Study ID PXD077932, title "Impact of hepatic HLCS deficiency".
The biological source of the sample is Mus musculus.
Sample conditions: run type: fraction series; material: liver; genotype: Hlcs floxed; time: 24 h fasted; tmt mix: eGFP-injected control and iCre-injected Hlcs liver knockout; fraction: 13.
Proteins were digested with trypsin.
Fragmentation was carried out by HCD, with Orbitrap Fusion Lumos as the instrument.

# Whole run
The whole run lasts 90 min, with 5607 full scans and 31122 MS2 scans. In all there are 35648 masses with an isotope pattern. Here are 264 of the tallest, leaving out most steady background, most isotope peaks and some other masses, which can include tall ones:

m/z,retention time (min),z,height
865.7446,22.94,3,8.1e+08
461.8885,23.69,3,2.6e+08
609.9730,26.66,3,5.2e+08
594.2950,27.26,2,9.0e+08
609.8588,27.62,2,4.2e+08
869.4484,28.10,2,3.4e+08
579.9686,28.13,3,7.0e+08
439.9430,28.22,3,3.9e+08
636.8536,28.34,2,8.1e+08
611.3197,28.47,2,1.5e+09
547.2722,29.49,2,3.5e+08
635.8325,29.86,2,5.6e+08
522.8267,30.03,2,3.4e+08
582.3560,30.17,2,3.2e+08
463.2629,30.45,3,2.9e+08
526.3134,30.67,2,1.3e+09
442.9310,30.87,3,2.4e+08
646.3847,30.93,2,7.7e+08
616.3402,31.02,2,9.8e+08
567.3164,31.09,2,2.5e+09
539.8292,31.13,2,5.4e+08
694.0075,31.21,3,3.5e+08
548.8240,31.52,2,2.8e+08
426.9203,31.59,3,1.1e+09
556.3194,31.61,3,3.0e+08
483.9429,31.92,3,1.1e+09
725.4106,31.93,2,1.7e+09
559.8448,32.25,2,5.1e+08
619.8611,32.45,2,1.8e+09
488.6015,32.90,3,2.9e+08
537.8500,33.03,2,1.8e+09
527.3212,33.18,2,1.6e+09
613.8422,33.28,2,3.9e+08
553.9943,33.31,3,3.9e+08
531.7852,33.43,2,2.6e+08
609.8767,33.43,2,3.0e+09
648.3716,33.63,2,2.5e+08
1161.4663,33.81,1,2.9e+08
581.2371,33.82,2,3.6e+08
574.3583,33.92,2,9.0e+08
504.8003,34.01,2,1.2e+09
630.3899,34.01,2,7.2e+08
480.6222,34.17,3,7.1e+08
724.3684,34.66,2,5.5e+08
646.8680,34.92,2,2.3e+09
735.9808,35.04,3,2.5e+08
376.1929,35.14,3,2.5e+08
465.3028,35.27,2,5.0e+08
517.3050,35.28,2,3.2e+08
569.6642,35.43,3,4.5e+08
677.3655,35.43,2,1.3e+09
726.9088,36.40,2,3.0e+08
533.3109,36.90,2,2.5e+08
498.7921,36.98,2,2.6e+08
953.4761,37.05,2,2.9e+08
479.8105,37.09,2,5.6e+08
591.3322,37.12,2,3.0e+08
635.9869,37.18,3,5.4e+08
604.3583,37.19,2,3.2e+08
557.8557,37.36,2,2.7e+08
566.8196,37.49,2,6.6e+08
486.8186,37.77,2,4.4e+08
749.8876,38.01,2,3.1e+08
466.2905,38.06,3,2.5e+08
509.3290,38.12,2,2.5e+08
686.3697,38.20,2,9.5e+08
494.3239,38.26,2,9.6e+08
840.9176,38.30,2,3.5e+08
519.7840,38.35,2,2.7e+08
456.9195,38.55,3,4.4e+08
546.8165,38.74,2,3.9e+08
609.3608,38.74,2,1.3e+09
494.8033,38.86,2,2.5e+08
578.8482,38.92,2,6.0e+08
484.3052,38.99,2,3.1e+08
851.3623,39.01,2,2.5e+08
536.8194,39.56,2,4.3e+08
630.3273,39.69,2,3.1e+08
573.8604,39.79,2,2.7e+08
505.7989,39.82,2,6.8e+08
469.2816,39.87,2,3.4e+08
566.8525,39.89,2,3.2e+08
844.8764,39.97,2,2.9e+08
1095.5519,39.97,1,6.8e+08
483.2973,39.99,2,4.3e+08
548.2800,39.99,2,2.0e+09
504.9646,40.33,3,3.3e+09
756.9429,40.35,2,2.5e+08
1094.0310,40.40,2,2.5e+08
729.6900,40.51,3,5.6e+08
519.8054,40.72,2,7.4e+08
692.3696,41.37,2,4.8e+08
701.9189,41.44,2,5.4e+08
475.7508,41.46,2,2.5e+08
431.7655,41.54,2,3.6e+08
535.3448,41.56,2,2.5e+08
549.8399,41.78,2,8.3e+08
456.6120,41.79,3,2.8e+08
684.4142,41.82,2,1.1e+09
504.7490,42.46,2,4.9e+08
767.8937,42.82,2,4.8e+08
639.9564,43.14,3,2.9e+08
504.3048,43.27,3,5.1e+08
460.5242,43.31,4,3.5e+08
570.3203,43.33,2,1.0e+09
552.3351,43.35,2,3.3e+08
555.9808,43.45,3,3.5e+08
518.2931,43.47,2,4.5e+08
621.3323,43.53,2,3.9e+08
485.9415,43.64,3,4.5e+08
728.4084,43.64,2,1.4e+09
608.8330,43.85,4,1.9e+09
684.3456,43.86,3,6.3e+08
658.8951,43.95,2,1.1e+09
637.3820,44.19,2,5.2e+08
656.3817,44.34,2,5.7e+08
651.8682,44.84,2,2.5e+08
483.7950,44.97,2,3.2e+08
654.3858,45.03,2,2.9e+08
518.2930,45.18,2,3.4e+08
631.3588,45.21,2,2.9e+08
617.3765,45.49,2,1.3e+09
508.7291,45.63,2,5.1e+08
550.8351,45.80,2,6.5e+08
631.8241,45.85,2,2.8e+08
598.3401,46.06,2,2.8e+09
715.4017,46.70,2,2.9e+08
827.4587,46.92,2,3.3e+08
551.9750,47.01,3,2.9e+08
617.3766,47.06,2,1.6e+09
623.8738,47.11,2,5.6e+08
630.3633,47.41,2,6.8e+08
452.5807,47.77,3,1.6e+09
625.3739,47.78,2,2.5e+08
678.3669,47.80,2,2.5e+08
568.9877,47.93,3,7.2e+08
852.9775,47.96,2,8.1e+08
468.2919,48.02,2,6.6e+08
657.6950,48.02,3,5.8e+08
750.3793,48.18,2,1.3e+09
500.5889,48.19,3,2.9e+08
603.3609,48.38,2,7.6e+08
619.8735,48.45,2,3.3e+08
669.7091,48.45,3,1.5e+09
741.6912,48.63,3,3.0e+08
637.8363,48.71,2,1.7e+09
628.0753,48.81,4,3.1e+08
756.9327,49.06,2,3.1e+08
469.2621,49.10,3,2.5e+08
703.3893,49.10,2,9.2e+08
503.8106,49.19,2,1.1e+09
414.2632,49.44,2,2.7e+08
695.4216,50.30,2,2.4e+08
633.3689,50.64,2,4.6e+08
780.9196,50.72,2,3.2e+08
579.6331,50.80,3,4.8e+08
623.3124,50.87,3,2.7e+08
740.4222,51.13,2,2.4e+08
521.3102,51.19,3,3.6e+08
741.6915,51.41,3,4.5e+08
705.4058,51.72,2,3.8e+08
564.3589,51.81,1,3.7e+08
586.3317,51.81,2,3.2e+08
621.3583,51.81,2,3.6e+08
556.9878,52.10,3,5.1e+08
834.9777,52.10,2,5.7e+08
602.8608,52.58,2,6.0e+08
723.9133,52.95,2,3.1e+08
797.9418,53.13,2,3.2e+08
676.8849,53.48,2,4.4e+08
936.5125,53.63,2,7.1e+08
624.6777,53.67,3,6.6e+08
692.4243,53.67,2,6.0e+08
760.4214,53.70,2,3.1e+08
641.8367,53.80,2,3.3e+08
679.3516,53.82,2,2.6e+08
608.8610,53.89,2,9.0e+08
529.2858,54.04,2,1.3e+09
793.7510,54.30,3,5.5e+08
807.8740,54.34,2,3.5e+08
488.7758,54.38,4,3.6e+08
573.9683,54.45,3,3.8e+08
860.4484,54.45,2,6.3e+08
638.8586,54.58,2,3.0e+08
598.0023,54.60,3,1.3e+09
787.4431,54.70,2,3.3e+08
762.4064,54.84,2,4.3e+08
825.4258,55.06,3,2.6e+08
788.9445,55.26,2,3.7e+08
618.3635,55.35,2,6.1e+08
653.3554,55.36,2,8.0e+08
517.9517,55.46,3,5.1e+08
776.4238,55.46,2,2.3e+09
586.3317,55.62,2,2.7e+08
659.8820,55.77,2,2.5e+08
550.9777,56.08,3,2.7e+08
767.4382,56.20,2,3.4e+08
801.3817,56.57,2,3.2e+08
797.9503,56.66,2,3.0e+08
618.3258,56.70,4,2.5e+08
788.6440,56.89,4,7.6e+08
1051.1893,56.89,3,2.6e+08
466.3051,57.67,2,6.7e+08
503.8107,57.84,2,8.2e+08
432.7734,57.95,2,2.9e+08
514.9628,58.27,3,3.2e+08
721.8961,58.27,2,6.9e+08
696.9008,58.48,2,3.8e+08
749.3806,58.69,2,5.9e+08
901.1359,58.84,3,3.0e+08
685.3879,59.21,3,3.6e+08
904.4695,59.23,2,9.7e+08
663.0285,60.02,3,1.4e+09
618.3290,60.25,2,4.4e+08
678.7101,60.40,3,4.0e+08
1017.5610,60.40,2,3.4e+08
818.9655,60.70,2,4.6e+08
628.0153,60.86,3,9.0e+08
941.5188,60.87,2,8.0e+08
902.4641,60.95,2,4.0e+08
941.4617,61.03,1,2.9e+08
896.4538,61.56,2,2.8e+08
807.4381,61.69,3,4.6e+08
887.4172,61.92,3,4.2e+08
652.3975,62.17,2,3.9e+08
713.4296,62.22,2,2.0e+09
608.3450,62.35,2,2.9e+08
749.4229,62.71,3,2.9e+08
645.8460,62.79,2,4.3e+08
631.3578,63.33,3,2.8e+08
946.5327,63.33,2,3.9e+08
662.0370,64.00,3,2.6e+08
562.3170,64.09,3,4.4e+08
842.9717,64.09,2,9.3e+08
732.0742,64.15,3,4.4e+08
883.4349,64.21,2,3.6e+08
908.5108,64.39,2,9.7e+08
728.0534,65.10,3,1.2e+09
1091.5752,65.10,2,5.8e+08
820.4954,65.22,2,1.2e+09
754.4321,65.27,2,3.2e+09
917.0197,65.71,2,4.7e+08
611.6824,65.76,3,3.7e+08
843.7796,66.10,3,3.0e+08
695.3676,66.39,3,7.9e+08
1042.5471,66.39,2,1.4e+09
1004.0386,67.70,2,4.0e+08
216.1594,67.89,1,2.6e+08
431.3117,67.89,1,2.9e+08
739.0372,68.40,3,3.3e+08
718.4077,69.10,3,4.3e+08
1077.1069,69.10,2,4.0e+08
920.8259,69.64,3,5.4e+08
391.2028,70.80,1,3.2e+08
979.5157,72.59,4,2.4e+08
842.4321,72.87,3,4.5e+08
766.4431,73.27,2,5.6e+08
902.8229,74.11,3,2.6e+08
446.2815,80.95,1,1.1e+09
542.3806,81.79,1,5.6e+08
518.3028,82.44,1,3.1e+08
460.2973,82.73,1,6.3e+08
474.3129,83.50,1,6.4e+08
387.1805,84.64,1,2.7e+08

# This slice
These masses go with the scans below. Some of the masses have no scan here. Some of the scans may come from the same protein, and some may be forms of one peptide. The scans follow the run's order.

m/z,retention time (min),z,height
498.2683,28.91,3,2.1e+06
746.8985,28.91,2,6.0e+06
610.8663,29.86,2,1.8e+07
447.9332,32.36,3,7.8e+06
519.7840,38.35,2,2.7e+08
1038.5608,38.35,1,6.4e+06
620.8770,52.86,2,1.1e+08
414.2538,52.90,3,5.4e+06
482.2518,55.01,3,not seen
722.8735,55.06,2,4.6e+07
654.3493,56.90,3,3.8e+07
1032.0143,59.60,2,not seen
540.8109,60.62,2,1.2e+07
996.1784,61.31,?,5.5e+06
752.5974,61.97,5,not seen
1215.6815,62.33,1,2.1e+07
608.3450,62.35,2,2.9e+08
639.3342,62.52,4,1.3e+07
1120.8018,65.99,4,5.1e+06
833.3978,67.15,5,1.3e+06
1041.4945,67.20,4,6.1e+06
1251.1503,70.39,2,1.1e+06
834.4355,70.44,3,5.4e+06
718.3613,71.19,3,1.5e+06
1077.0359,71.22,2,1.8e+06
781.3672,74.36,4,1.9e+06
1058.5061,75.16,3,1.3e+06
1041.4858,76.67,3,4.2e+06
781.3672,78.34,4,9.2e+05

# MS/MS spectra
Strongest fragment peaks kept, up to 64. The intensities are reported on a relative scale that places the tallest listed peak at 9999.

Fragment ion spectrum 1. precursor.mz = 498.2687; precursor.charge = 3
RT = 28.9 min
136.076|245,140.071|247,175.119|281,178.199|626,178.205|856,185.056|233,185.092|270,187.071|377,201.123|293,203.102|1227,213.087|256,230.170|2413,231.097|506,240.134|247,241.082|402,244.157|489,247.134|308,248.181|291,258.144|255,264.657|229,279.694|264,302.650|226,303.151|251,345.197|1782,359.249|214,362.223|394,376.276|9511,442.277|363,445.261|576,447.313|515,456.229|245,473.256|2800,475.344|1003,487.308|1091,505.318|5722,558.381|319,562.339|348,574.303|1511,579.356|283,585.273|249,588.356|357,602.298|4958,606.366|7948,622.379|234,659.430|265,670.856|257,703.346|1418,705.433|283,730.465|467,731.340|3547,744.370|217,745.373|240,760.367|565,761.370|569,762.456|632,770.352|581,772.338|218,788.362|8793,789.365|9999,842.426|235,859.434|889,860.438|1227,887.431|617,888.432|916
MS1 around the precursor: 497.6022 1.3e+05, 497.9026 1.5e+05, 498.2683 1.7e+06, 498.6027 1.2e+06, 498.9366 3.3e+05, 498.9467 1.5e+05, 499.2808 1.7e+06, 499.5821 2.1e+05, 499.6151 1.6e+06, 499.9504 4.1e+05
Leading candidate: (+229.16)-DQEEGVTEK(+229.16)
Chance of being right: 99%
Explained peaks: 376.276: y1; 788.362: b5; 606.366: y3; 505.318: y2; 602.298: b3; 731.340: b4; 473.256: b2; 230.170: intact tag; 345.197: b1; 574.303: a3; 703.346: a4; 203.102: TE-CO internal; 487.308: y2-H2O; 859.434: a6; 762.456: y5; 887.431: b6; 770.352: b5-H2O; 445.261: a2; 760.367: a5; 231.097: TE internal; 244.157: y2-H2O++; 187.071: EG internal; 588.356: y3-H2O; 201.123: VT internal; 705.433: y4; 213.087: TE-H2O internal; 258.144: GVT internal; 585.273: b3-NH3; 240.134: GVT-H2O internal; 456.229: b2-NH3; 359.249: y1-NH3

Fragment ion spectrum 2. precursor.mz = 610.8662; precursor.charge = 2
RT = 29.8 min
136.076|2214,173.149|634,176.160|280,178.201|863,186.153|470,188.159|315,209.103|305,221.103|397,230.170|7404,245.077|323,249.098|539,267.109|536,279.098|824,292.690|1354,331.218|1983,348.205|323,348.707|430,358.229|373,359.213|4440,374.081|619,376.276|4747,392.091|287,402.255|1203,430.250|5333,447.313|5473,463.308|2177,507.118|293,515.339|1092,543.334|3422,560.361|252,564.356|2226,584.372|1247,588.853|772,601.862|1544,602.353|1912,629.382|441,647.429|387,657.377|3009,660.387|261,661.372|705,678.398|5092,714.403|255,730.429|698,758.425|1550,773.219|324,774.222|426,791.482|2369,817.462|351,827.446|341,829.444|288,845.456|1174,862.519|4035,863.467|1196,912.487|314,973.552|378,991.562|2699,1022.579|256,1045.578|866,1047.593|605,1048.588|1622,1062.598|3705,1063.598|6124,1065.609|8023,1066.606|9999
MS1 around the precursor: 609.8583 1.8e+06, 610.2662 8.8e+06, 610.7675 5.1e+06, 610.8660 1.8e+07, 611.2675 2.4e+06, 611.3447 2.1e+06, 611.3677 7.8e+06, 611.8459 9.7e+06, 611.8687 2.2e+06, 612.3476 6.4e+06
Leading candidate: (+229.16)-EAINTSK(+229.16)
Chance of being right: 99%
Explained peaks: 230.170: intact tag; 430.250: b2; 678.398: y4; 376.276: y1; 359.213: b1; 862.519: y6; 543.334: b3; 657.377: b4; 791.482: y5; 564.356: y3; 463.308: y2; 331.218: a1; 602.353: prec-NH3++; 758.425: b5; 601.862: prec-H2O++; 402.255: a2; 845.456: b6; 515.339: a3; 661.372: y4-NH3; 730.429: a5; 629.382: a4; 817.462: a6; 827.446: b6-H2O; 660.387: y4-H2O

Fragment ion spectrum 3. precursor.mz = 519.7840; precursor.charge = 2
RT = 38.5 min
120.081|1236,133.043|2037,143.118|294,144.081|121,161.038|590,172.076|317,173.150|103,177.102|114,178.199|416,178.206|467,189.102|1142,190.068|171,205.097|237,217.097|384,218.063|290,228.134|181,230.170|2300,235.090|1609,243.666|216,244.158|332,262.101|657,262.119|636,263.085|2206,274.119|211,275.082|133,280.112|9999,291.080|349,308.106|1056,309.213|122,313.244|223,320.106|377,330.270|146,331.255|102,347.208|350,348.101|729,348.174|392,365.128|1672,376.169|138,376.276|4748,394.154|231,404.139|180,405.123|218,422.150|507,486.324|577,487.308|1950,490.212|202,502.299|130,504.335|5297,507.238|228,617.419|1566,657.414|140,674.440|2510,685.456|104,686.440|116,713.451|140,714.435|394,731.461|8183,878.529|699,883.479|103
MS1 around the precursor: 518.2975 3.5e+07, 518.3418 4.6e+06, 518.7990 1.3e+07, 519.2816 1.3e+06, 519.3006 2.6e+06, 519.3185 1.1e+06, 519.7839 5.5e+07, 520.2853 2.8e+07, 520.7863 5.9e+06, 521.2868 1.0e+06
Leading candidate: C(+57.02)FGGLQK(+229.16)
Chance of being right: 99%
Explained peaks: 280.112: a2; 731.461: y5; 504.335: y2; 376.276: y1; 674.440: y4; 230.170: intact tag; 133.043: a1; 487.308: y2-NH3; 365.128: b3; 617.419: y3; 120.081: Imm-F; 308.106: b2; 878.529: y6; 262.119: FGG internal; 486.324: y2-H2O; 422.150: b4; 714.435: y5-NH3; 205.097: FG internal; 394.154: a4; 228.134: GGL internal; 404.139: b4-H2O; 657.414: y4-NH3; 177.102: FG-CO internal

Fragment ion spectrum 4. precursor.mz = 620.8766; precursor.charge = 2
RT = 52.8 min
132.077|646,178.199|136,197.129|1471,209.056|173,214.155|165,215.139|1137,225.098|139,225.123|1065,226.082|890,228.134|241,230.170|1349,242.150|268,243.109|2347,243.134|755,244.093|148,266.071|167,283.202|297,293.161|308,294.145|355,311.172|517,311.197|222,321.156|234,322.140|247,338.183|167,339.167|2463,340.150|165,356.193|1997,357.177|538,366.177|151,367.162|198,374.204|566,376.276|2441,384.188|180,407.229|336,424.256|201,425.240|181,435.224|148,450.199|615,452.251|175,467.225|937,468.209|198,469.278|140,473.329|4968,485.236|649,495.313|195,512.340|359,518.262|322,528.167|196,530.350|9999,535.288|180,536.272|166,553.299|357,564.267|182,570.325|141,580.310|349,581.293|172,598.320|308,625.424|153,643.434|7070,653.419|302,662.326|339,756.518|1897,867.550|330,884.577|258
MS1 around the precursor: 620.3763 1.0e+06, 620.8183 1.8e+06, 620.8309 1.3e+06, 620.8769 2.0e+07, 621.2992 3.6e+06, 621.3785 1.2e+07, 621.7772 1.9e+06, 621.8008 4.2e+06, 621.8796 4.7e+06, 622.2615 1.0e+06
Leading candidate: ELNQLLGPK(+229.16)
Chance of being right: 99%
Explained peaks: 530.350: y3; 643.434: y4; 473.329: y2; 339.167: b3-H2O; 376.276: y1; 243.109: NQ internal; 356.193: LNQ internal; 756.518: y5; 230.170: intact tag; 215.139: a2; 225.123: b2-H2O; 467.225: b4-H2O; 243.134: b2; 485.236: b4; 357.177: b3; 512.340: y3-H2O; 580.310: b5-H2O; 867.550: y6-NH3; 598.320: b5; 242.150: QL internal; 884.577: y6; 228.134: LN internal; 468.209: b4-NH3; 581.293: b5-NH3; 340.150: b3-NH3; 214.155: QL-CO internal; 625.424: y4-H2O; 570.325: a5; 469.278: LNQL internal

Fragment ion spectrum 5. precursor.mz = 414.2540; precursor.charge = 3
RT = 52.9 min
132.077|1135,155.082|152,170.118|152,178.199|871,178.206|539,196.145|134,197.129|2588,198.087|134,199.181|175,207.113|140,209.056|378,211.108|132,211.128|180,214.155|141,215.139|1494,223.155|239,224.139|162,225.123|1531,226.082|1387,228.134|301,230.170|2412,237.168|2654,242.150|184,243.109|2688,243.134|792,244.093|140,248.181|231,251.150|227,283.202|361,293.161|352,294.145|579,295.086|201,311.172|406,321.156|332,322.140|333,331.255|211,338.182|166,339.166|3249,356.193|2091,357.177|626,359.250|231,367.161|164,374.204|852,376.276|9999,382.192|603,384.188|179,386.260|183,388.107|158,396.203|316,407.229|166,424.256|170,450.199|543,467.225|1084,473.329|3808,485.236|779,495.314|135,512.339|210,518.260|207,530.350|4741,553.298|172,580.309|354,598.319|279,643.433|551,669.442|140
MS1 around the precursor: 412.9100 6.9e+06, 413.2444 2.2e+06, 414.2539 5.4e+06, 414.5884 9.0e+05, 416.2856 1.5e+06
The same neutral mass as scan 4, at another charge and at about the same time. The peaks in common include that scan's b2, b3, b4, b5, y1, y2, y3 and y4.
Leading candidate: ELNQLLGPK(+229.16)
Chance of being right: 99%
Explained peaks: 376.276: y1; 530.350: y3; 473.329: y2; 339.166: b3-H2O; 243.109: NQ internal; 237.168: y2++; 230.170: intact tag; 356.193: LNQ internal; 225.123: b2-H2O; 215.139: a2; 467.225: b4-H2O; 243.134: b2; 485.236: b4; 357.177: b3; 643.433: y4; 580.309: b5-H2O; 228.134: LN internal; 598.319: b5; 359.250: y1-NH3; 512.339: y3-H2O; 242.150: QL internal; 155.082: GP internal; 214.155: QL-CO internal

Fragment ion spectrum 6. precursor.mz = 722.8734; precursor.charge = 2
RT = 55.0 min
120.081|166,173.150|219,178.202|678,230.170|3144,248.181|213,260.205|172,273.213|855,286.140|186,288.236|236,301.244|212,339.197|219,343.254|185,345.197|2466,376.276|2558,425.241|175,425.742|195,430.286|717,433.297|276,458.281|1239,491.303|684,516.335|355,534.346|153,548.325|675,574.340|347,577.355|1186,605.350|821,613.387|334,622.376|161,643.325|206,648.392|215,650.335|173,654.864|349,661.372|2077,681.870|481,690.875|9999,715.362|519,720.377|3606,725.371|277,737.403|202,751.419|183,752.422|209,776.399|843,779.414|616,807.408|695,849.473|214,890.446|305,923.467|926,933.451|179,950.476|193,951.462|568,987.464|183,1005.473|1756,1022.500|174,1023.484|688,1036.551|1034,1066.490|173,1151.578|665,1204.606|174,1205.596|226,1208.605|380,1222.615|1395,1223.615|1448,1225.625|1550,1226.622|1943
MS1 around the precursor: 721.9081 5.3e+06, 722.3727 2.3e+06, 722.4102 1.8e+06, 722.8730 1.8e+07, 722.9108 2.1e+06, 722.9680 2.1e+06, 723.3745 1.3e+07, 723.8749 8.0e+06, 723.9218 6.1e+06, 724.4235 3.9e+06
Leading candidate: (+229.16)-DLFDSM(+15.99)DK(+229.16)
Chance of being right: 99%
Explained peaks: 690.875: prec-CH4SO++; 720.377: b4; 230.170: intact tag; 376.276: y1; 345.197: b1; 661.372: y4-CH4SO; 1005.473: b7-CH4SO; 458.281: b2; 577.355: a3; 1036.551: y7-CH4SO; 923.467: y6-CH4SO; 776.399: y5-CH4SO; 605.350: b3; 430.286: a2; 807.408: b5; 491.303: y2; 779.414: a5; 574.340: y3-CH4SO; 890.446: b6-CH4SO; 725.371: y4; 987.464: y6; 120.081: Imm-F

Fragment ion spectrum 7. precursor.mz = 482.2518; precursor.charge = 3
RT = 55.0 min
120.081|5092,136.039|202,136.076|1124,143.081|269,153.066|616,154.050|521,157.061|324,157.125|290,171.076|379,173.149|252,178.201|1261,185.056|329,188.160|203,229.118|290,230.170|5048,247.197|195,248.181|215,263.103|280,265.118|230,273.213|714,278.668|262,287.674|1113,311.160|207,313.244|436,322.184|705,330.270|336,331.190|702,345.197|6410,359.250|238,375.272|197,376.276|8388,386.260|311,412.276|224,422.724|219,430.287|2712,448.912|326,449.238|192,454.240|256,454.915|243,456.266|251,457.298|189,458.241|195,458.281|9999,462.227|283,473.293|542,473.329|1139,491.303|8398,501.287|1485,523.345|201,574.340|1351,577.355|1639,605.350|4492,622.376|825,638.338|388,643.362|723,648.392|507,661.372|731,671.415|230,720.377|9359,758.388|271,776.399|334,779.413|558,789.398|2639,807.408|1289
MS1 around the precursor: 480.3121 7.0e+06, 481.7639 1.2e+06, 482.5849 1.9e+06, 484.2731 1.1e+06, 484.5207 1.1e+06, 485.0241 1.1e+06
Same neutral mass as scan 6, in a different charge state and at about the same time. Shared peaks include that scan's b1, b2, b3, b4, b5, y1 and y2.
Leading candidate: (+229.16)-DLFDSM(+15.99)DK(+229.16)
Chance of being right: 99%
Explained peaks: 458.281: b2; 720.377: b4; 491.303: y2; 376.276: y1; 345.197: b1; 120.081: Imm-F; 230.170: intact tag; 605.350: b3; 430.287: a2; 789.398: b5-H2O; 577.355: a3; 574.340: y3-CH4SO; 807.408: b5; 661.372: y4-CH4SO; 779.413: a5; 473.293: y2-H2O; 638.338: y3; 776.399: y5-CH4SO; 263.103: FD internal; 359.250: y1-NH3; 311.160: y3-NH3++

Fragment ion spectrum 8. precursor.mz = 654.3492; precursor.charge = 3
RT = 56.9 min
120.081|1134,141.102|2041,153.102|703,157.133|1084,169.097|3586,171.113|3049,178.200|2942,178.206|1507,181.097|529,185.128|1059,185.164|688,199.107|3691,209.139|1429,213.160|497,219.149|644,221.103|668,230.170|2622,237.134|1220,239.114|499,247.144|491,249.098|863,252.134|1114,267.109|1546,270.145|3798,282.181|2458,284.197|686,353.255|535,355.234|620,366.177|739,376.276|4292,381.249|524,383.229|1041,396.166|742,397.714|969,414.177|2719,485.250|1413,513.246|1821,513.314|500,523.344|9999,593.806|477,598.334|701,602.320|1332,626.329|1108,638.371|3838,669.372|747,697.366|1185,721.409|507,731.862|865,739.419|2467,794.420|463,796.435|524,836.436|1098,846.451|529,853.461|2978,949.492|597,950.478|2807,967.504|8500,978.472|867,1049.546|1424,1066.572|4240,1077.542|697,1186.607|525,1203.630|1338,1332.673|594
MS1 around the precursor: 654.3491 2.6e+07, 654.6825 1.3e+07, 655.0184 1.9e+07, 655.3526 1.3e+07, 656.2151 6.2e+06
Leading candidate: TPALVFEHVNNTDFK(+229.16)
Chance of being right: 99%
Explained peaks: 523.344: y2; 967.504: y6; 376.276: y1; 1066.572: y7; 638.371: y3; 270.145: b3; 199.107: b2; 169.097: PA internal; 171.113: a2; 853.461: y5; 950.478: y6-NH3; 414.177: FEH internal; 230.170: intact tag; 739.419: y4; 282.181: PAL internal; 141.102: PA-CO internal; 513.246: VFEH internal; 267.109: EH internal; 209.139: HV-CO internal; 1049.546: y7-NH3; 1203.630: y8; 602.320: y8++; 237.134: HV internal; 120.081: Imm-F; 252.134: b3-H2O; 836.436: y5-NH3; 157.133: AL-CO internal; 185.128: AL internal; 383.229: b4; 731.862: y10-NH3++; 249.098: EH-H2O internal; 396.166: FEH-H2O internal; 366.177: EHV internal; 185.164: LV-CO internal; 284.197: ALV internal; 219.149: VF-CO internal; 355.234: a4; 949.492: y6-H2O; 1332.673: y9; 846.451: y12++; 181.097: b2-H2O; 1186.607: y8-NH3; 381.249: PALV internal; 721.409: y4-H2O; 239.114: EH-CO internal; 213.160: LV internal; 247.144: VF internal; 593.806: y8-NH3++

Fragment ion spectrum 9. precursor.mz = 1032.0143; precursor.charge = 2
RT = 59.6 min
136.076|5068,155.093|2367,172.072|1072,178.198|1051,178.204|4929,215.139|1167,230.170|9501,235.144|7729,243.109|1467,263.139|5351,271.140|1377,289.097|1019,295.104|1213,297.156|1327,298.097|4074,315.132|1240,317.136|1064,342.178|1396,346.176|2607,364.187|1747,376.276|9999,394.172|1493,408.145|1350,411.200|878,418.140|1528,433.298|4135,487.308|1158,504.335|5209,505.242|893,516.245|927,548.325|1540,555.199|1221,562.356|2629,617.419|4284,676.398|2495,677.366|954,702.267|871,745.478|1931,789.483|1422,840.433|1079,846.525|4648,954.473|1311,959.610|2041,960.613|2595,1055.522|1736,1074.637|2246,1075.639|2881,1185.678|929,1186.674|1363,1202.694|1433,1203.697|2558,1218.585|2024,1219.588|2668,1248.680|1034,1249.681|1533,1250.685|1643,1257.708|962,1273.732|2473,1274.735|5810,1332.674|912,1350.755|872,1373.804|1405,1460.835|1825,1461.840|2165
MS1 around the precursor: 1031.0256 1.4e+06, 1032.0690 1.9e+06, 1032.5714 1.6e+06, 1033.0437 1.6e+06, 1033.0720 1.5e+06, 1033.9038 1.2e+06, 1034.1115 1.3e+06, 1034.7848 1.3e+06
Leading candidate: HC(+57.02)QEFLGSSEVINWK(+229.16)
Chance of being right: 99%
Explained peaks: 376.276: y1; 230.170: intact tag; 298.097: b2; 562.356: y2; 676.398: y3; 1250.685: y9 13C2; 1249.681: y9 13C; 789.483: y4; 408.145: b3-H2O; 954.473: y14-H2O++; 555.199: b4; 1248.680: y9; 702.267: b5

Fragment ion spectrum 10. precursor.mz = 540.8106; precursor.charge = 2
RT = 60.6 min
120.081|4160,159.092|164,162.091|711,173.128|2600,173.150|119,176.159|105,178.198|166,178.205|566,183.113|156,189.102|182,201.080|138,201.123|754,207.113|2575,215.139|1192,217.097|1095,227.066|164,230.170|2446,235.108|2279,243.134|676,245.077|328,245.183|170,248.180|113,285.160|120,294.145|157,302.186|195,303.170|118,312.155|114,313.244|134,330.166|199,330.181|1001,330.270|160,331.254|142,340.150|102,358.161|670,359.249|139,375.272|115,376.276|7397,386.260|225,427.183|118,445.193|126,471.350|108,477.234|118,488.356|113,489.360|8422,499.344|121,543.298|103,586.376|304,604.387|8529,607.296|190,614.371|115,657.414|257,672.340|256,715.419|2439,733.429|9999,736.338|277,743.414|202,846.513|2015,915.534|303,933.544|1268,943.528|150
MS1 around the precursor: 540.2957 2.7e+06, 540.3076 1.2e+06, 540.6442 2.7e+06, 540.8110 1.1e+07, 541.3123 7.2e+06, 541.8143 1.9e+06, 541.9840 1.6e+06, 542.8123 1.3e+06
Leading candidate: FSIEDLK(+229.16)
Chance of being right: 99%
Explained peaks: 733.429: y4; 604.387: y3; 489.360: y2; 376.276: y1; 120.081: Imm-F; 173.128: SI-CO internal; 207.113: a2; 230.170: intact tag; 715.419: y4-H2O; 235.108: b2; 846.513: y5; 933.544: y6; 215.139: IE-CO internal; 217.097: b2-H2O; 330.181: b3-H2O; 201.123: SI internal; 243.134: IE internal; 358.161: IED internal; 245.077: ED internal; 586.376: y3-H2O; 915.534: y6-H2O; 330.166: SIE internal; 227.066: ED-H2O internal; 183.113: SI-H2O internal; 359.249: y1-NH3; 445.193: SIED internal; 477.234: b4; 312.155: SIE-H2O internal; 471.350: y2-H2O; 340.150: IED-H2O internal

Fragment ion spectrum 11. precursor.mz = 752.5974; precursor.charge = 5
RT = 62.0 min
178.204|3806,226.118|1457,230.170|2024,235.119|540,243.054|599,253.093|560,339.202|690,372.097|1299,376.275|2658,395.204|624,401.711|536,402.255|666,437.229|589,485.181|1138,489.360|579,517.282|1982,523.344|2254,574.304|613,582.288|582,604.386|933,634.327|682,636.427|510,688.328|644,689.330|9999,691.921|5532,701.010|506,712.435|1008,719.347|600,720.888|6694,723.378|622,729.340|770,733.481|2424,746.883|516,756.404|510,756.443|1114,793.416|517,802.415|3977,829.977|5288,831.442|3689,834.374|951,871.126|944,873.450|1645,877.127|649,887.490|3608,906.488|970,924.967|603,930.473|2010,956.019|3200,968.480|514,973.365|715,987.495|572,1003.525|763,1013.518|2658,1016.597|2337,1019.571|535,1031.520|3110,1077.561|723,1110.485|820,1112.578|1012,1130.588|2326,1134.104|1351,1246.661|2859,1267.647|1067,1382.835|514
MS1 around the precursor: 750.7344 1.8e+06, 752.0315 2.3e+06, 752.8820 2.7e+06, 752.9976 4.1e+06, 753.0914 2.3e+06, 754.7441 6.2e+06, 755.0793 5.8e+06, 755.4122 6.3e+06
Leading candidate: (+229.16)-TADGDLAGTVHPQLQDHDFEPLRPGEPIFK(+229.16)
Chance of being right: 99%
Explained peaks: 689.330: b5; 691.921: y10++; 829.977: y12++; 802.415: b6; 831.442: y19+++; 887.490: y13++; 956.019: y14++; 1031.520: b9; 1246.661: y19++; 376.275: y1; 733.481: y4; 1016.597: y7; 1130.588: b10; 523.344: y2; 230.170: intact tag; 930.473: b8; 517.282: b3; 873.450: b7; 226.118: PQ internal; 1134.104: y17++; 756.443: y11++; 1267.647: b11; 1112.578: b10-H2O; 1003.525: a9; 1077.561: y16++; 339.202: PQL internal; 634.327: b11++; 402.255: b2; 877.127: y20+++; 395.204: GTVH internal; 574.304: b4; 924.967: b16++; 719.347: PQLQDH internal; 582.288: PQLQD internal; 253.093: DH internal; 235.119: HP internal; 746.883: b13++; 1382.835: y10; 636.427: y3; 756.404: y17+++; 701.010: b18+++

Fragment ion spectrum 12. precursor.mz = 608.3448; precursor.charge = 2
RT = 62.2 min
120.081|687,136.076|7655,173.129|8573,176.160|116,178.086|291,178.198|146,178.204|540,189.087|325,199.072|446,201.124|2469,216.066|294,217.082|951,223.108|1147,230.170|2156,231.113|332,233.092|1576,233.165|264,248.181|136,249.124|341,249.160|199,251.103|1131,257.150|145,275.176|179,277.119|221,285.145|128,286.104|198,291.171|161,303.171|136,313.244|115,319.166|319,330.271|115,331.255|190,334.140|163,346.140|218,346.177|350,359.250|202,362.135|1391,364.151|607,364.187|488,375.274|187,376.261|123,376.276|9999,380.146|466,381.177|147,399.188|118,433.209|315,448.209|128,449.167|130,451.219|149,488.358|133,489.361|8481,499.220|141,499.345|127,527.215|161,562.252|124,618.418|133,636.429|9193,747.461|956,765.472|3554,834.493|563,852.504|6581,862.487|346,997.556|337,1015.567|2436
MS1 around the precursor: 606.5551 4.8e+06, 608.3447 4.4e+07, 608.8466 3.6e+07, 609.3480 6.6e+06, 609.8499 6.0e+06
Leading candidate: SIYSEFLK(+229.16)
Chance of being right: 99%
Explained peaks: 376.276: y1; 636.429: y3; 173.129: a2; 489.361: y2; 136.076: Imm-Y; 852.504: y5; 765.472: y4; 201.124: b2; 1015.567: y6; 230.170: intact tag; 233.092: YS-H2O internal; 362.135: YSE-H2O internal; 223.108: YS-CO internal; 251.103: YS internal; 747.461: y4-H2O; 217.082: SE internal; 120.081: Imm-F; 364.151: SEF internal; 834.493: y5-H2O; 364.187: b3; 380.146: YSE internal; 199.072: SE-H2O internal; 346.177: b3-H2O; 249.124: EF-CO internal; 997.556: y6-H2O; 189.087: SE-CO internal; 433.209: b4-H2O; 277.119: EF internal; 346.140: SEF-H2O internal; 359.250: y1-NH3; 527.215: YSEF internal; 451.219: b4; 618.418: y3-H2O; 562.252: b5-H2O

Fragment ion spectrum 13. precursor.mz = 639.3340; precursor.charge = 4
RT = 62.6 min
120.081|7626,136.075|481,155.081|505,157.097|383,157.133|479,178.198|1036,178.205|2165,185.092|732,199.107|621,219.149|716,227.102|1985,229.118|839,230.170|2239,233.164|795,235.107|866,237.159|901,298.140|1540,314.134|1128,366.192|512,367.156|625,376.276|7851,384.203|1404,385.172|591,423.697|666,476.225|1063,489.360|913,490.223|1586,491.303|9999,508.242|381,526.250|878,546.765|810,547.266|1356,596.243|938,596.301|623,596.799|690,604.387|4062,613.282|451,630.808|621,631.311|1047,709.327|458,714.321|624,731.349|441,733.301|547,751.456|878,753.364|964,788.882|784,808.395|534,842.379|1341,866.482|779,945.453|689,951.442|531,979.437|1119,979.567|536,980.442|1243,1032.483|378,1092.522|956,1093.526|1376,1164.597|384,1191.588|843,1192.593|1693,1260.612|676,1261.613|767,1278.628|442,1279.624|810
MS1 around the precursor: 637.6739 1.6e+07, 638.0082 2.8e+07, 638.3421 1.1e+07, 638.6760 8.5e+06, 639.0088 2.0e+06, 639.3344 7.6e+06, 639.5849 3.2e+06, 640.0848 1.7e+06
Leading candidate: FVHSENQHLVSPEALDFLDK(+229.16)
Chance of being right: 99%
Explained peaks: 491.303: y2; 376.276: y1; 120.081: Imm-F; 604.387: y3; 230.170: intact tag; 227.102: PE internal; 490.223: b8++; 298.140: PEA internal; 384.203: b3; 842.379: b7; 980.442: b8 13C; 314.134: SPE internal; 979.437: b8; 1092.522: b9; 526.250: PEALD internal; 751.456: y4; 1191.588: b10; 229.118: LD internal; 546.765: b9++; 866.482: y5; 1261.613: b11-H2O 13C; 185.092: SP internal; 219.149: a2; 596.799: b10++ 13C; 1260.612: b11-H2O; 714.321: b6; 596.301: b10++; 199.107: PE-CO internal; 630.808: b11-H2O++; 385.172: SPEA internal; 979.567: y6; 951.442: a8; 366.192: b3-H2O; 1278.628: b11; 157.097: SP-CO internal

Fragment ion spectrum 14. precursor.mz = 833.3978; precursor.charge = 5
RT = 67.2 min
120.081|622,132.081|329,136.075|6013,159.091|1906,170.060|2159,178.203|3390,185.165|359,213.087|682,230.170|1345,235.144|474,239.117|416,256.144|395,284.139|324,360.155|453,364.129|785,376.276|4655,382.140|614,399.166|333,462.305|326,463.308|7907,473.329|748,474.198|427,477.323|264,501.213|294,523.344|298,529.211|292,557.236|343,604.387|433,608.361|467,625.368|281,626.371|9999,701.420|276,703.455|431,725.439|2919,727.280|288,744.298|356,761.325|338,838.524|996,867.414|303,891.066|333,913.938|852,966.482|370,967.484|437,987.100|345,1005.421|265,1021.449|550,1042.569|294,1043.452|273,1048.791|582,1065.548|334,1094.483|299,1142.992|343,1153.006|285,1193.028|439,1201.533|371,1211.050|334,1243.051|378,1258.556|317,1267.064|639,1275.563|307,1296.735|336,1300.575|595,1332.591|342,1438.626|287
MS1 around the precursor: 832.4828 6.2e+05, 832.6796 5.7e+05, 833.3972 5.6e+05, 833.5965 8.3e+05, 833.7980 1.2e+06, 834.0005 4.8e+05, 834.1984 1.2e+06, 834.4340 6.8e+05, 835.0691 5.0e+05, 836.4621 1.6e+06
Leading candidate: WPDFNTVVIRPQEEDM(+15.99)TDDLDHYNNTYLVYSK(+229.16)
Chance of being right: 90%
Explained peaks: 626.371: y3; 463.308: y2; 136.075: Imm-Y; 376.276: y1; 725.439: y4; 159.091: Imm-W; 230.170: intact tag; 838.524: y5; 913.938: b15++; 213.087: PD internal; 1267.064: b21++; 120.081: Imm-F; 608.361: y3-H2O; 360.155: PDF internal; 474.198: PDFN internal; 256.144: a2; 744.298: b6-NH3; 761.325: b6; 399.166: b3; 284.139: b2; 1258.556: b21-NH3++; 1153.006: b19++

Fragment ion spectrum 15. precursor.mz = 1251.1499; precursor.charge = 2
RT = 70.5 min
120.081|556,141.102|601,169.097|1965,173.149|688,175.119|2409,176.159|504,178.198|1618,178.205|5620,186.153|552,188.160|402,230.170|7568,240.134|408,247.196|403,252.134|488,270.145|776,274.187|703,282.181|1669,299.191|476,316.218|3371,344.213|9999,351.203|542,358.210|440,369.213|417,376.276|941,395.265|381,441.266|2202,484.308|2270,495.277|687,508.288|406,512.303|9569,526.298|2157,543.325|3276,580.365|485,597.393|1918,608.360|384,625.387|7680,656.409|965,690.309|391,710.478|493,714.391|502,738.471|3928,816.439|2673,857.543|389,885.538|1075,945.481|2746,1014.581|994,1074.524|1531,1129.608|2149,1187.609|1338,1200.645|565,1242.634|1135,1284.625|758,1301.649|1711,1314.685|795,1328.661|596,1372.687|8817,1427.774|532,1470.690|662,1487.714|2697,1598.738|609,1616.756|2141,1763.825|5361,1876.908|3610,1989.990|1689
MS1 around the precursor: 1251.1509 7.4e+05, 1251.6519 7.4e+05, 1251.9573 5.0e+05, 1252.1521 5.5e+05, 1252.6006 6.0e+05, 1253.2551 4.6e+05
Leading candidate: (+229.16)-NPAIIFEDANLEEC(+57.02)IPATVR
Chance of being right: 99%
Explained peaks: 344.213: b1; 512.303: b3; 1372.687: y12; 625.387: b4; 230.170: intact tag; 1763.825: y15; 738.471: b5; 1876.908: y16; 316.218: a1; 543.325: y5; 945.481: y8; 1487.714: y13; 816.439: y7; 175.119: y1; 484.308: a3; 441.266: b2; 526.298: y5-NH3; 1129.608: b8; 1616.756: y14; 169.097: PA internal; 597.393: a4; 1301.649: y11; 1989.990: y17; 282.181: PAI internal; 1074.524: y9; 1187.609: y10; 1242.634: prec-NH3++; 885.538: b6; 1014.581: b7; 656.409: y6; 1314.685: b10; 270.145: PAT internal; 1284.625: y11-NH3; 274.187: y2; 495.277: b3-NH3; 1470.690: y13-NH3; 1598.738: y14-H2O; 141.102: PA-CO internal; 1200.645: b9; 120.081: Imm-F; 1427.774: b11; 710.478: a5; 252.134: PAT-H2O internal; 358.210: y3-NH3; 369.213: PATV internal; 857.543: a6; 608.360: b4-NH3; 395.265: PAII internal

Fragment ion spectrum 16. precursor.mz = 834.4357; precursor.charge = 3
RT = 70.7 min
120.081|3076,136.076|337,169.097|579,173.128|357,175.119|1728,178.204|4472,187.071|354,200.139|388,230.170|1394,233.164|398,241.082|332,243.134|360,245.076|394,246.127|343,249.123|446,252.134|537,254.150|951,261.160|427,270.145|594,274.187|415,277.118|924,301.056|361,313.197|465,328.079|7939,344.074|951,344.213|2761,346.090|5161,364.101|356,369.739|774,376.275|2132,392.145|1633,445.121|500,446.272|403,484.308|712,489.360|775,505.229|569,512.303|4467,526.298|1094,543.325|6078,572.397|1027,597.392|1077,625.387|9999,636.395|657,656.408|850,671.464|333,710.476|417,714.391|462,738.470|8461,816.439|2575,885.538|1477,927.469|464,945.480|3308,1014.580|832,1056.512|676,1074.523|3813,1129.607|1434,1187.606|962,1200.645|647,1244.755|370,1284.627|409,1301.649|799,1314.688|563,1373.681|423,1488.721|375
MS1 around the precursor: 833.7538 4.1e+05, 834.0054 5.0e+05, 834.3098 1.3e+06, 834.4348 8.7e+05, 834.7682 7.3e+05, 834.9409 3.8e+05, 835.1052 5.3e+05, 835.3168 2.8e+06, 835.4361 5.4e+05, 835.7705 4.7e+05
The same neutral mass as scan 15, at another charge and at about the same time. The peaks in common include scan 15's y2, y5, y6, y7, y8, y9, y10 and y11.
Leading candidate: (+229.16)-NPAIIFEDANLEEC(+57.02)IPATVR
Chance of being right: 99%
Explained peaks: 625.387: b4; 738.470: b5; 543.325: y5; 512.303: b3; 1074.523: y9; 945.480: y8; 120.081: Imm-F; 344.213: b1; 816.439: y7; 175.119: y1; 392.145: FED internal; 885.538: b6; 1129.607: b8; 230.170: intact tag; 526.298: y5-NH3; 597.392: a4; 1187.606: y10; 277.118: FE internal; 656.408: y6; 1014.580: b7; 1301.649: y11; 484.308: a3; 1056.512: y9-H2O; 1200.645: b9; 270.145: PAT internal; 169.097: PA internal; 505.229: IFED internal; 1314.688: b10; 252.134: PAT-H2O internal; 927.469: y8-H2O; 249.123: FE-CO internal; 261.160: IF internal; 710.476: a5; 274.187: y2; 1284.627: y11-NH3; 446.272: y4; 233.164: IF-CO internal; 245.076: ED internal; 243.134: LE internal; 187.071: DA internal

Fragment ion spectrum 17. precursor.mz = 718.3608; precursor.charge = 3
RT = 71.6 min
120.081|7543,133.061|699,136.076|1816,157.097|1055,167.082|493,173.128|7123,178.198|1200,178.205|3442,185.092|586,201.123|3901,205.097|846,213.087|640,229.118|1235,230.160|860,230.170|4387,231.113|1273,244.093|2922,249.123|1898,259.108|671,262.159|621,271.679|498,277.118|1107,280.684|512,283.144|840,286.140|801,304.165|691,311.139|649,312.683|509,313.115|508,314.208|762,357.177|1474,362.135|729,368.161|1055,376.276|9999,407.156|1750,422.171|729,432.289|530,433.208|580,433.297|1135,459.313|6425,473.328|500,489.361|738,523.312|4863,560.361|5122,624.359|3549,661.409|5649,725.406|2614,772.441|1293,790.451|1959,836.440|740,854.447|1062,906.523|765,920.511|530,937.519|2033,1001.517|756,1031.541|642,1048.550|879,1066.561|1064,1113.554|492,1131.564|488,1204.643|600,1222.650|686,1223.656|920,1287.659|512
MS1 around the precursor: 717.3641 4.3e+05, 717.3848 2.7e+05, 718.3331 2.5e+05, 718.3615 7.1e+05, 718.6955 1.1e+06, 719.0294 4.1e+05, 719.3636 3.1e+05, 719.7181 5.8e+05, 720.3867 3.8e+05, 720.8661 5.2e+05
Leading candidate: SLIDQYFGVEFETTM(+15.99)K(+229.16)
Chance of being right: 99%
Explained peaks: 376.276: y1; 120.081: Imm-F; 173.128: a2; 459.313: y2-CH4SO; 661.409: y4-CH4SO; 560.361: y3-CH4SO; 523.312: y2; 230.170: intact tag; 201.123: b2; 624.359: y3; 244.093: DQ internal; 725.406: y4; 937.519: y6-CH4SO; 790.451: y5-CH4SO; 249.123: EF-CO internal; 136.076: Imm-Y; 407.156: DQY internal; 357.177: IDQ internal; 229.118: ID internal; 277.118: EF internal; 1066.561: y7-CH4SO; 854.447: y5; 157.097: GV internal; 368.161: YFG internal; 1223.656: y9-CH4SO 13C; 230.160: y2-CH4SO++; 205.097: FG internal; 283.144: YF-CO internal; 286.140: GVE internal; 314.208: b3; 1001.517: y6; 836.440: y5-H2O; 304.165: FGV internal; 1222.650: y9-CH4SO; 259.108: EF-H2O internal; 311.139: YF internal; 262.159: y2++; 433.208: FGVE internal; 280.684: y3-CH4SO++; 312.683: y3++

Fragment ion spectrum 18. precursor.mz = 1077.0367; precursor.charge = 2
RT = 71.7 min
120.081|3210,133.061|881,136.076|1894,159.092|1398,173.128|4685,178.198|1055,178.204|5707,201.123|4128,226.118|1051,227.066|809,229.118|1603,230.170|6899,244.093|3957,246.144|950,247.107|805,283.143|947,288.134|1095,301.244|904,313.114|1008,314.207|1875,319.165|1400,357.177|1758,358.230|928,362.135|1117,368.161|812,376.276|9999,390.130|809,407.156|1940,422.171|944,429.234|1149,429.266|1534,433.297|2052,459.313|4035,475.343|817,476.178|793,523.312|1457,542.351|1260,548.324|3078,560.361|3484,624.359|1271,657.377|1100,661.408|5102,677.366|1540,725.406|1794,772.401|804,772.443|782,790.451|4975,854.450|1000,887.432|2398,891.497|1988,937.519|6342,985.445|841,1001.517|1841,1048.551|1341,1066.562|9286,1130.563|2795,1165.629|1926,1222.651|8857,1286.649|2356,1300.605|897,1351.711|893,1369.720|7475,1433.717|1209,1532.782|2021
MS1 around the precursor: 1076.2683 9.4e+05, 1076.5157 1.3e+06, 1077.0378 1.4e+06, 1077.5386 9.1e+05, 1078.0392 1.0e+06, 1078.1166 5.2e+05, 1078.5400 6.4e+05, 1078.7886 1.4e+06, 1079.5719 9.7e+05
The same neutral mass as scan 17, in a different charge state and at about the same time. Shared peaks include that scan's b2, b3, y1, y2, y3, y4, y5 and y6.
Leading candidate: SLIDQYFGVEFETTM(+15.99)K(+229.16)
Chance of being right: 99%
Explained peaks: 376.276: y1; 1066.562: y7-CH4SO; 1222.651: y9-CH4SO; 1369.720: y10-CH4SO; 230.170: intact tag; 937.519: y6-CH4SO; 661.408: y4-CH4SO; 790.451: y5-CH4SO; 173.128: a2; 201.123: b2; 459.313: y2-CH4SO; 560.361: y3-CH4SO; 120.081: Imm-F; 1130.563: y7; 1286.649: y9; 1532.782: y11-CH4SO; 407.156: DQY internal; 1165.629: y8-CH4SO; 136.076: Imm-Y; 314.207: b3; 1001.517: y6; 725.406: y4; 357.177: IDQ internal; 523.312: y2; 624.359: y3; 1433.717: y10; 429.234: b4; 854.450: y5; 368.161: YFG internal

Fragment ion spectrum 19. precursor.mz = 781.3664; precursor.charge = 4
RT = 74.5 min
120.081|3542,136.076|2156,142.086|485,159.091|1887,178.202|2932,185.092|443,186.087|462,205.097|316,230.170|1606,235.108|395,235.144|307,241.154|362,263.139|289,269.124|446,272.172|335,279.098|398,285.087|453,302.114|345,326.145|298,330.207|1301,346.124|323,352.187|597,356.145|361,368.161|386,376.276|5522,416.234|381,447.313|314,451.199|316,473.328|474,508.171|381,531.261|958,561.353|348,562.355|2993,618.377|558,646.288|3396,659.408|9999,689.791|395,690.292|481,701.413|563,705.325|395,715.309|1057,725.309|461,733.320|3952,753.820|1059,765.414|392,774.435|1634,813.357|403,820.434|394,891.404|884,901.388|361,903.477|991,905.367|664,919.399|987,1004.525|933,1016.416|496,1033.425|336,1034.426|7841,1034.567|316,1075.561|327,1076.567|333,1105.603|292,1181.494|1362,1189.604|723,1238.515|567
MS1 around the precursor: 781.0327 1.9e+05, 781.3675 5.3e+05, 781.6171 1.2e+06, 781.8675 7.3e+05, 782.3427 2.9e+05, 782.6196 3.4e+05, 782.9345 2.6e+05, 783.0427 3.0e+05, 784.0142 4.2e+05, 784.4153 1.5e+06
Leading candidate: (+229.16)-GEDDSWDFGTGAGFYVNATEDPWK(+229.16)
Chance of being right: 99%
Explained peaks: 659.408: y3; 1034.426: b7; 376.276: y1; 733.320: b5; 120.081: Imm-F; 646.288: b4; 562.355: y2; 136.076: Imm-Y; 159.091: Imm-W; 774.435: y4; 230.170: intact tag; 1181.494: b8; 330.207: y3++; 715.309: b5-H2O; 903.477: y5; 919.399: b6; 531.261: b3; 1004.525: y6; 891.404: a6; 1189.604: y8; 1238.515: b9; 1016.416: b7-H2O; 186.087: NA internal; 705.325: a5; 368.161: GFY internal; 416.234: b2; 901.388: b6-H2O; 302.114: WD internal; 1076.567: y7 13C; 1075.561: y7; 346.124: TED internal; 205.097: FG internal; 235.144: YV-CO internal; 263.139: YV internal

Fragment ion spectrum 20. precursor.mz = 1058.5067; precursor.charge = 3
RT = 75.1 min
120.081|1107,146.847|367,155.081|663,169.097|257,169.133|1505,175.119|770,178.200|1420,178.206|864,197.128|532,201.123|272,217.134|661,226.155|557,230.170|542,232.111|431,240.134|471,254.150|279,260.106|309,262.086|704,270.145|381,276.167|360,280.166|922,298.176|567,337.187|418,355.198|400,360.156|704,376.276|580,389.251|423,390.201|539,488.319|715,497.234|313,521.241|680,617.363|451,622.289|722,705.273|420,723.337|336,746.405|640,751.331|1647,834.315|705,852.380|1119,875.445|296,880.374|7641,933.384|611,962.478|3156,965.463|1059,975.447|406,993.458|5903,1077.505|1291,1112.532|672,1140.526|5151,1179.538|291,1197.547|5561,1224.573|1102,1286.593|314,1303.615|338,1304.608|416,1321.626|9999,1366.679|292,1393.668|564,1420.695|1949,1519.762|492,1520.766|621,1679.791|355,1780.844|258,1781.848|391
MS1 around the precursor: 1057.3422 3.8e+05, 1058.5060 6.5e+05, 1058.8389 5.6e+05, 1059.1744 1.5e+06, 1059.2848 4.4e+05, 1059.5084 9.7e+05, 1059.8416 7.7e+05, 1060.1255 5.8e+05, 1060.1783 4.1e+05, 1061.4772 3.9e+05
Leading candidate: (+229.16)-C(+57.02)MTEEIFGPVTC(+57.02)VVPFDSEEEVITR
Chance of being right: 99%
Explained peaks: 1321.626: y11; 880.374: b5; 993.458: b6; 1197.547: b8; 1140.526: b7; 962.478: y8; 1420.695: y12; 751.331: b4; 169.133: PV-CO internal; 1077.505: y9; 852.380: a5; 120.081: Imm-F; 1224.573: y10; 965.463: a6; 280.166: PVT-H2O internal; 175.119: y1; 622.289: b3; 488.319: y4; 262.086: TC(+57.02) internal; 360.156: PFD internal; 521.241: b2; 1112.532: a7; 155.081: GP internal; 746.405: y6; 1520.766: y13 13C; 298.176: PVT internal; 1393.668: b10; 230.170: intact tag; 390.201: b1; 197.128: PV internal; 1519.762: y13; 617.363: y5; 232.111: C(+57.02)V-CO internal; 389.251: y3; 705.273: PFDSEE internal; 1304.608: y11-NH3; 975.447: b6-H2O; 355.198: GPVT internal; 1781.848: y15 13C; 276.167: y2; 1679.791: y14; 1303.615: y11-H2O; 723.337: a4; 260.106: C(+57.02)V internal; 875.445: y7; 1179.538: b8-H2O; 254.150: GPV internal; 201.123: VT internal; 1780.844: y15

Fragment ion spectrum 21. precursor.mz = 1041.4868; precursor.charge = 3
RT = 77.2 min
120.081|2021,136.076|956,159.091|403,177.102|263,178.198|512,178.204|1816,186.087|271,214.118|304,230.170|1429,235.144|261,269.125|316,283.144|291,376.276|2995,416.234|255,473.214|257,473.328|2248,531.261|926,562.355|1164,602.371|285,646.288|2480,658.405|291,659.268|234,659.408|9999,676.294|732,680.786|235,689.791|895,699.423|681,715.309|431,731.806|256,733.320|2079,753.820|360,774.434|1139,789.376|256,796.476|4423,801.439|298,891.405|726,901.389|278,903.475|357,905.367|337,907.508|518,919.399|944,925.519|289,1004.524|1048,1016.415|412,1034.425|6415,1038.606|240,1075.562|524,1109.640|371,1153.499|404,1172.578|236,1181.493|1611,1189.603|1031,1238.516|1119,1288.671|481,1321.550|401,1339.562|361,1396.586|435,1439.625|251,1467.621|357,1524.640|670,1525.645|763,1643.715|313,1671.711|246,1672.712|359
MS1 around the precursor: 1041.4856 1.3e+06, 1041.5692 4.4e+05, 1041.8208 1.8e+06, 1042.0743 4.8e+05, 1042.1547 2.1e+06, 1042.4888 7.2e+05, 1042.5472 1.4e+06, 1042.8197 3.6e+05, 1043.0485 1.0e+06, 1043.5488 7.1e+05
The same neutral mass as scan 19, in a different charge state, but 3 min later. The peaks in common include that scan's y1, y2, y3, y4, y5, y6, y7 and y8.
Leading candidate: (+229.16)-GEDDSWDFGTGAGFYVNATEDPWK(+229.16)
Chance of being right: 99%
Explained peaks: 659.408: y3; 1034.425: b7; 376.276: y1; 646.288: b4; 733.320: b5; 120.081: Imm-F; 1181.493: b8; 230.170: intact tag; 562.355: y2; 774.434: y4; 1238.516: b9; 1004.524: y6; 1189.603: y8; 136.076: Imm-Y; 919.399: b6; 531.261: b3; 1525.645: b13 13C; 891.405: a6; 1524.640: b13; 1075.562: y7; 1288.671: y9; 1396.586: b11; 715.309: b5-H2O; 1016.415: b7-H2O; 1153.499: a8; 159.091: Imm-W; 1321.550: b10-H2O; 1339.562: b10; 1672.712: b14 13C; 903.475: y5; 1467.621: b12; 1643.715: a14; 214.118: VN internal; 901.389: b6-H2O; 186.087: NA internal; 416.234: b2; 1439.625: a12; 1671.711: b14; 1172.578: y8-NH3

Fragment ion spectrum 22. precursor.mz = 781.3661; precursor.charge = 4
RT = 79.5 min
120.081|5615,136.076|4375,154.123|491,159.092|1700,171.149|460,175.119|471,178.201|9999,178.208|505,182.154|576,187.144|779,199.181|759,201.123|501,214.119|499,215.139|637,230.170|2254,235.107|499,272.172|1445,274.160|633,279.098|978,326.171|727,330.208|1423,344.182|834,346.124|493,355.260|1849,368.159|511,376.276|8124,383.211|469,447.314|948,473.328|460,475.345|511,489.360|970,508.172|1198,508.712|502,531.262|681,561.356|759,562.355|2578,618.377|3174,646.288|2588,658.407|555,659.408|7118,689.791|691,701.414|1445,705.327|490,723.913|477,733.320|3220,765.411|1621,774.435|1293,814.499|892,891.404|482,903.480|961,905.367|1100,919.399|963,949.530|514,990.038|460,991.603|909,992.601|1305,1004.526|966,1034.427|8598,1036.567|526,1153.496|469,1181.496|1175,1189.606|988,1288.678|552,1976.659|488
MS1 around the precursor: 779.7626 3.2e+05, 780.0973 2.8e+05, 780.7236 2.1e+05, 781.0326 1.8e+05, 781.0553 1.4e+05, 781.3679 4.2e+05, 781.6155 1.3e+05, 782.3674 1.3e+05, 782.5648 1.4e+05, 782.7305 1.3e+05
Same precursor as scan 19, but 5 min later. Recurring here: scan 19's y1, y2, y3, y3++, y4, y5, y6 and y8.
Leading candidate: (+229.16)-GEDDSWDFGTGAGFYVNATEDPWK(+229.16)
Chance of being right: 99%
Explained peaks: 1034.427: b7; 376.276: y1; 659.408: y3; 120.081: Imm-F; 136.076: Imm-Y; 733.320: b5; 646.288: b4; 562.355: y2; 230.170: intact tag; 159.092: Imm-W; 330.208: y3++; 774.435: y4; 1181.496: b8; 1189.606: y8; 1004.526: y6; 919.399: b6; 903.480: y5; 531.262: b3; 1288.678: y9; 368.159: GFY internal; 214.119: VN internal; 346.124: TED internal; 705.327: a5; 891.404: a6; 1153.496: a8

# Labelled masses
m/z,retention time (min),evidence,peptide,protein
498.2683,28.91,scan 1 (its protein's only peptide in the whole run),(+229.16)-DQEEGVTEK(+229.16),Slc39a14 (rests on one peptide)
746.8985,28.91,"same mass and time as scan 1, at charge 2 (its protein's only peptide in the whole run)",(+229.16)-DQEEGVTEK(+229.16),Slc39a14 (rests on one peptide)
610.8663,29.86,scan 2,(+229.16)-EAINTSK(+229.16),Snap29
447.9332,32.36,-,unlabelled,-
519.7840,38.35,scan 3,C(+57.02)FGGLQK(+229.16),Esd
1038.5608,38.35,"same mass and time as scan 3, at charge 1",C(+57.02)FGGLQK(+229.16),Esd
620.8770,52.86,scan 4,ELNQLLGPK(+229.16),Acy3
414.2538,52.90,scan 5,ELNQLLGPK(+229.16),Acy3
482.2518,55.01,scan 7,(+229.16)-DLFDSM(+15.99)DK(+229.16),Usp14
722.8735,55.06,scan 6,(+229.16)-DLFDSM(+15.99)DK(+229.16),Usp14
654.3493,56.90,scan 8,TPALVFEHVNNTDFK(+229.16),Csnk2a1
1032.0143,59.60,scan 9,HC(+57.02)QEFLGSSEVINWK(+229.16),Keg1
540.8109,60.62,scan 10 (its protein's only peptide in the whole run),FSIEDLK(+229.16),Thyn1 (rests on one peptide)
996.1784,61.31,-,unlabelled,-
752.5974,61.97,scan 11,(+229.16)-TADGDLAGTVHPQLQDHDFEPLRPGEPIFK(+229.16),Acy3
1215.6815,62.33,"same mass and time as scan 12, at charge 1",SIYSEFLK(+229.16),Aldh8a1
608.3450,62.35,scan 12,SIYSEFLK(+229.16),Aldh8a1
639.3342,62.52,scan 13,FVHSENQHLVSPEALDFLDK(+229.16),Csnk2a1
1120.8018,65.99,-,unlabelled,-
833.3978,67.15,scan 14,WPDFNTVVIRPQEEDM(+15.99)TDDLDHYNNTYLVYSK(+229.16),Keg1
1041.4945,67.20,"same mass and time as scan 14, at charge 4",WPDFNTVVIRPQEEDM(+15.99)TDDLDHYNNTYLVYSK(+229.16),Keg1
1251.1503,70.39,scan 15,(+229.16)-NPAIIFEDANLEEC(+57.02)IPATVR,Aldh8a1
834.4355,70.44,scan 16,(+229.16)-NPAIIFEDANLEEC(+57.02)IPATVR,Aldh8a1
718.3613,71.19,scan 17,SLIDQYFGVEFETTM(+15.99)K(+229.16),Usp14
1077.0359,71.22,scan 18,SLIDQYFGVEFETTM(+15.99)K(+229.16),Usp14
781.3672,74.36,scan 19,(+229.16)-GEDDSWDFGTGAGFYVNATEDPWK(+229.16),Esd
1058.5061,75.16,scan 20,(+229.16)-C(+57.02)MTEEIFGPVTC(+57.02)VVPFDSEEEVITR,Aldh8a1
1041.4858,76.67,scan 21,(+229.16)-GEDDSWDFGTGAGFYVNATEDPWK(+229.16),Esd
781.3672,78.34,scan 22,(+229.16)-GEDDSWDFGTGAGFYVNATEDPWK(+229.16),Esd

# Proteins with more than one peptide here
- Scans 3, 19, 21 and 22: 2 peptides of S-formylglutathione hydrolase (Esd, Q9R0P3). These scans cover residues 11-17 and 92-115 of its 282 residues.
- Scans 4, 5 and 11: 2 peptides of N-acyl-aromatic-L-amino acid amidohydrolase (carboxylate-forming) (Acy3, Q91XE4). These scans cover residues 95-103 and 233-262 of its 318 residues.
- Scans 6, 7, 17 and 18: 2 peptides of Ubiquitin carboxyl-terminal hydrolase 14 (Usp14, Q9JMA1). These scans cover residues 158-165 and 241-256 of its 493 residues.
- Scans 8 and 13: 2 peptides of Casein kinase II subunit alpha (Csnk2a1, Q60737). These scans cover residues 108-122 and 284-303 of its 391 residues.
- Scans 9 and 14: 2 peptides of Glycine N-acyltransferase-like protein Keg1 (Keg1, Q9DCY0). These scans cover residues 49-80 and 84-98 of its 295 residues.
- Scans 12, 15, 16 and 20: 3 peptides of 2-aminomuconic semialdehyde dehydrogenase (Aldh8a1, Q8BH00). These scans cover residues 258-277, 298-305 and 387-411 of its 487 residues.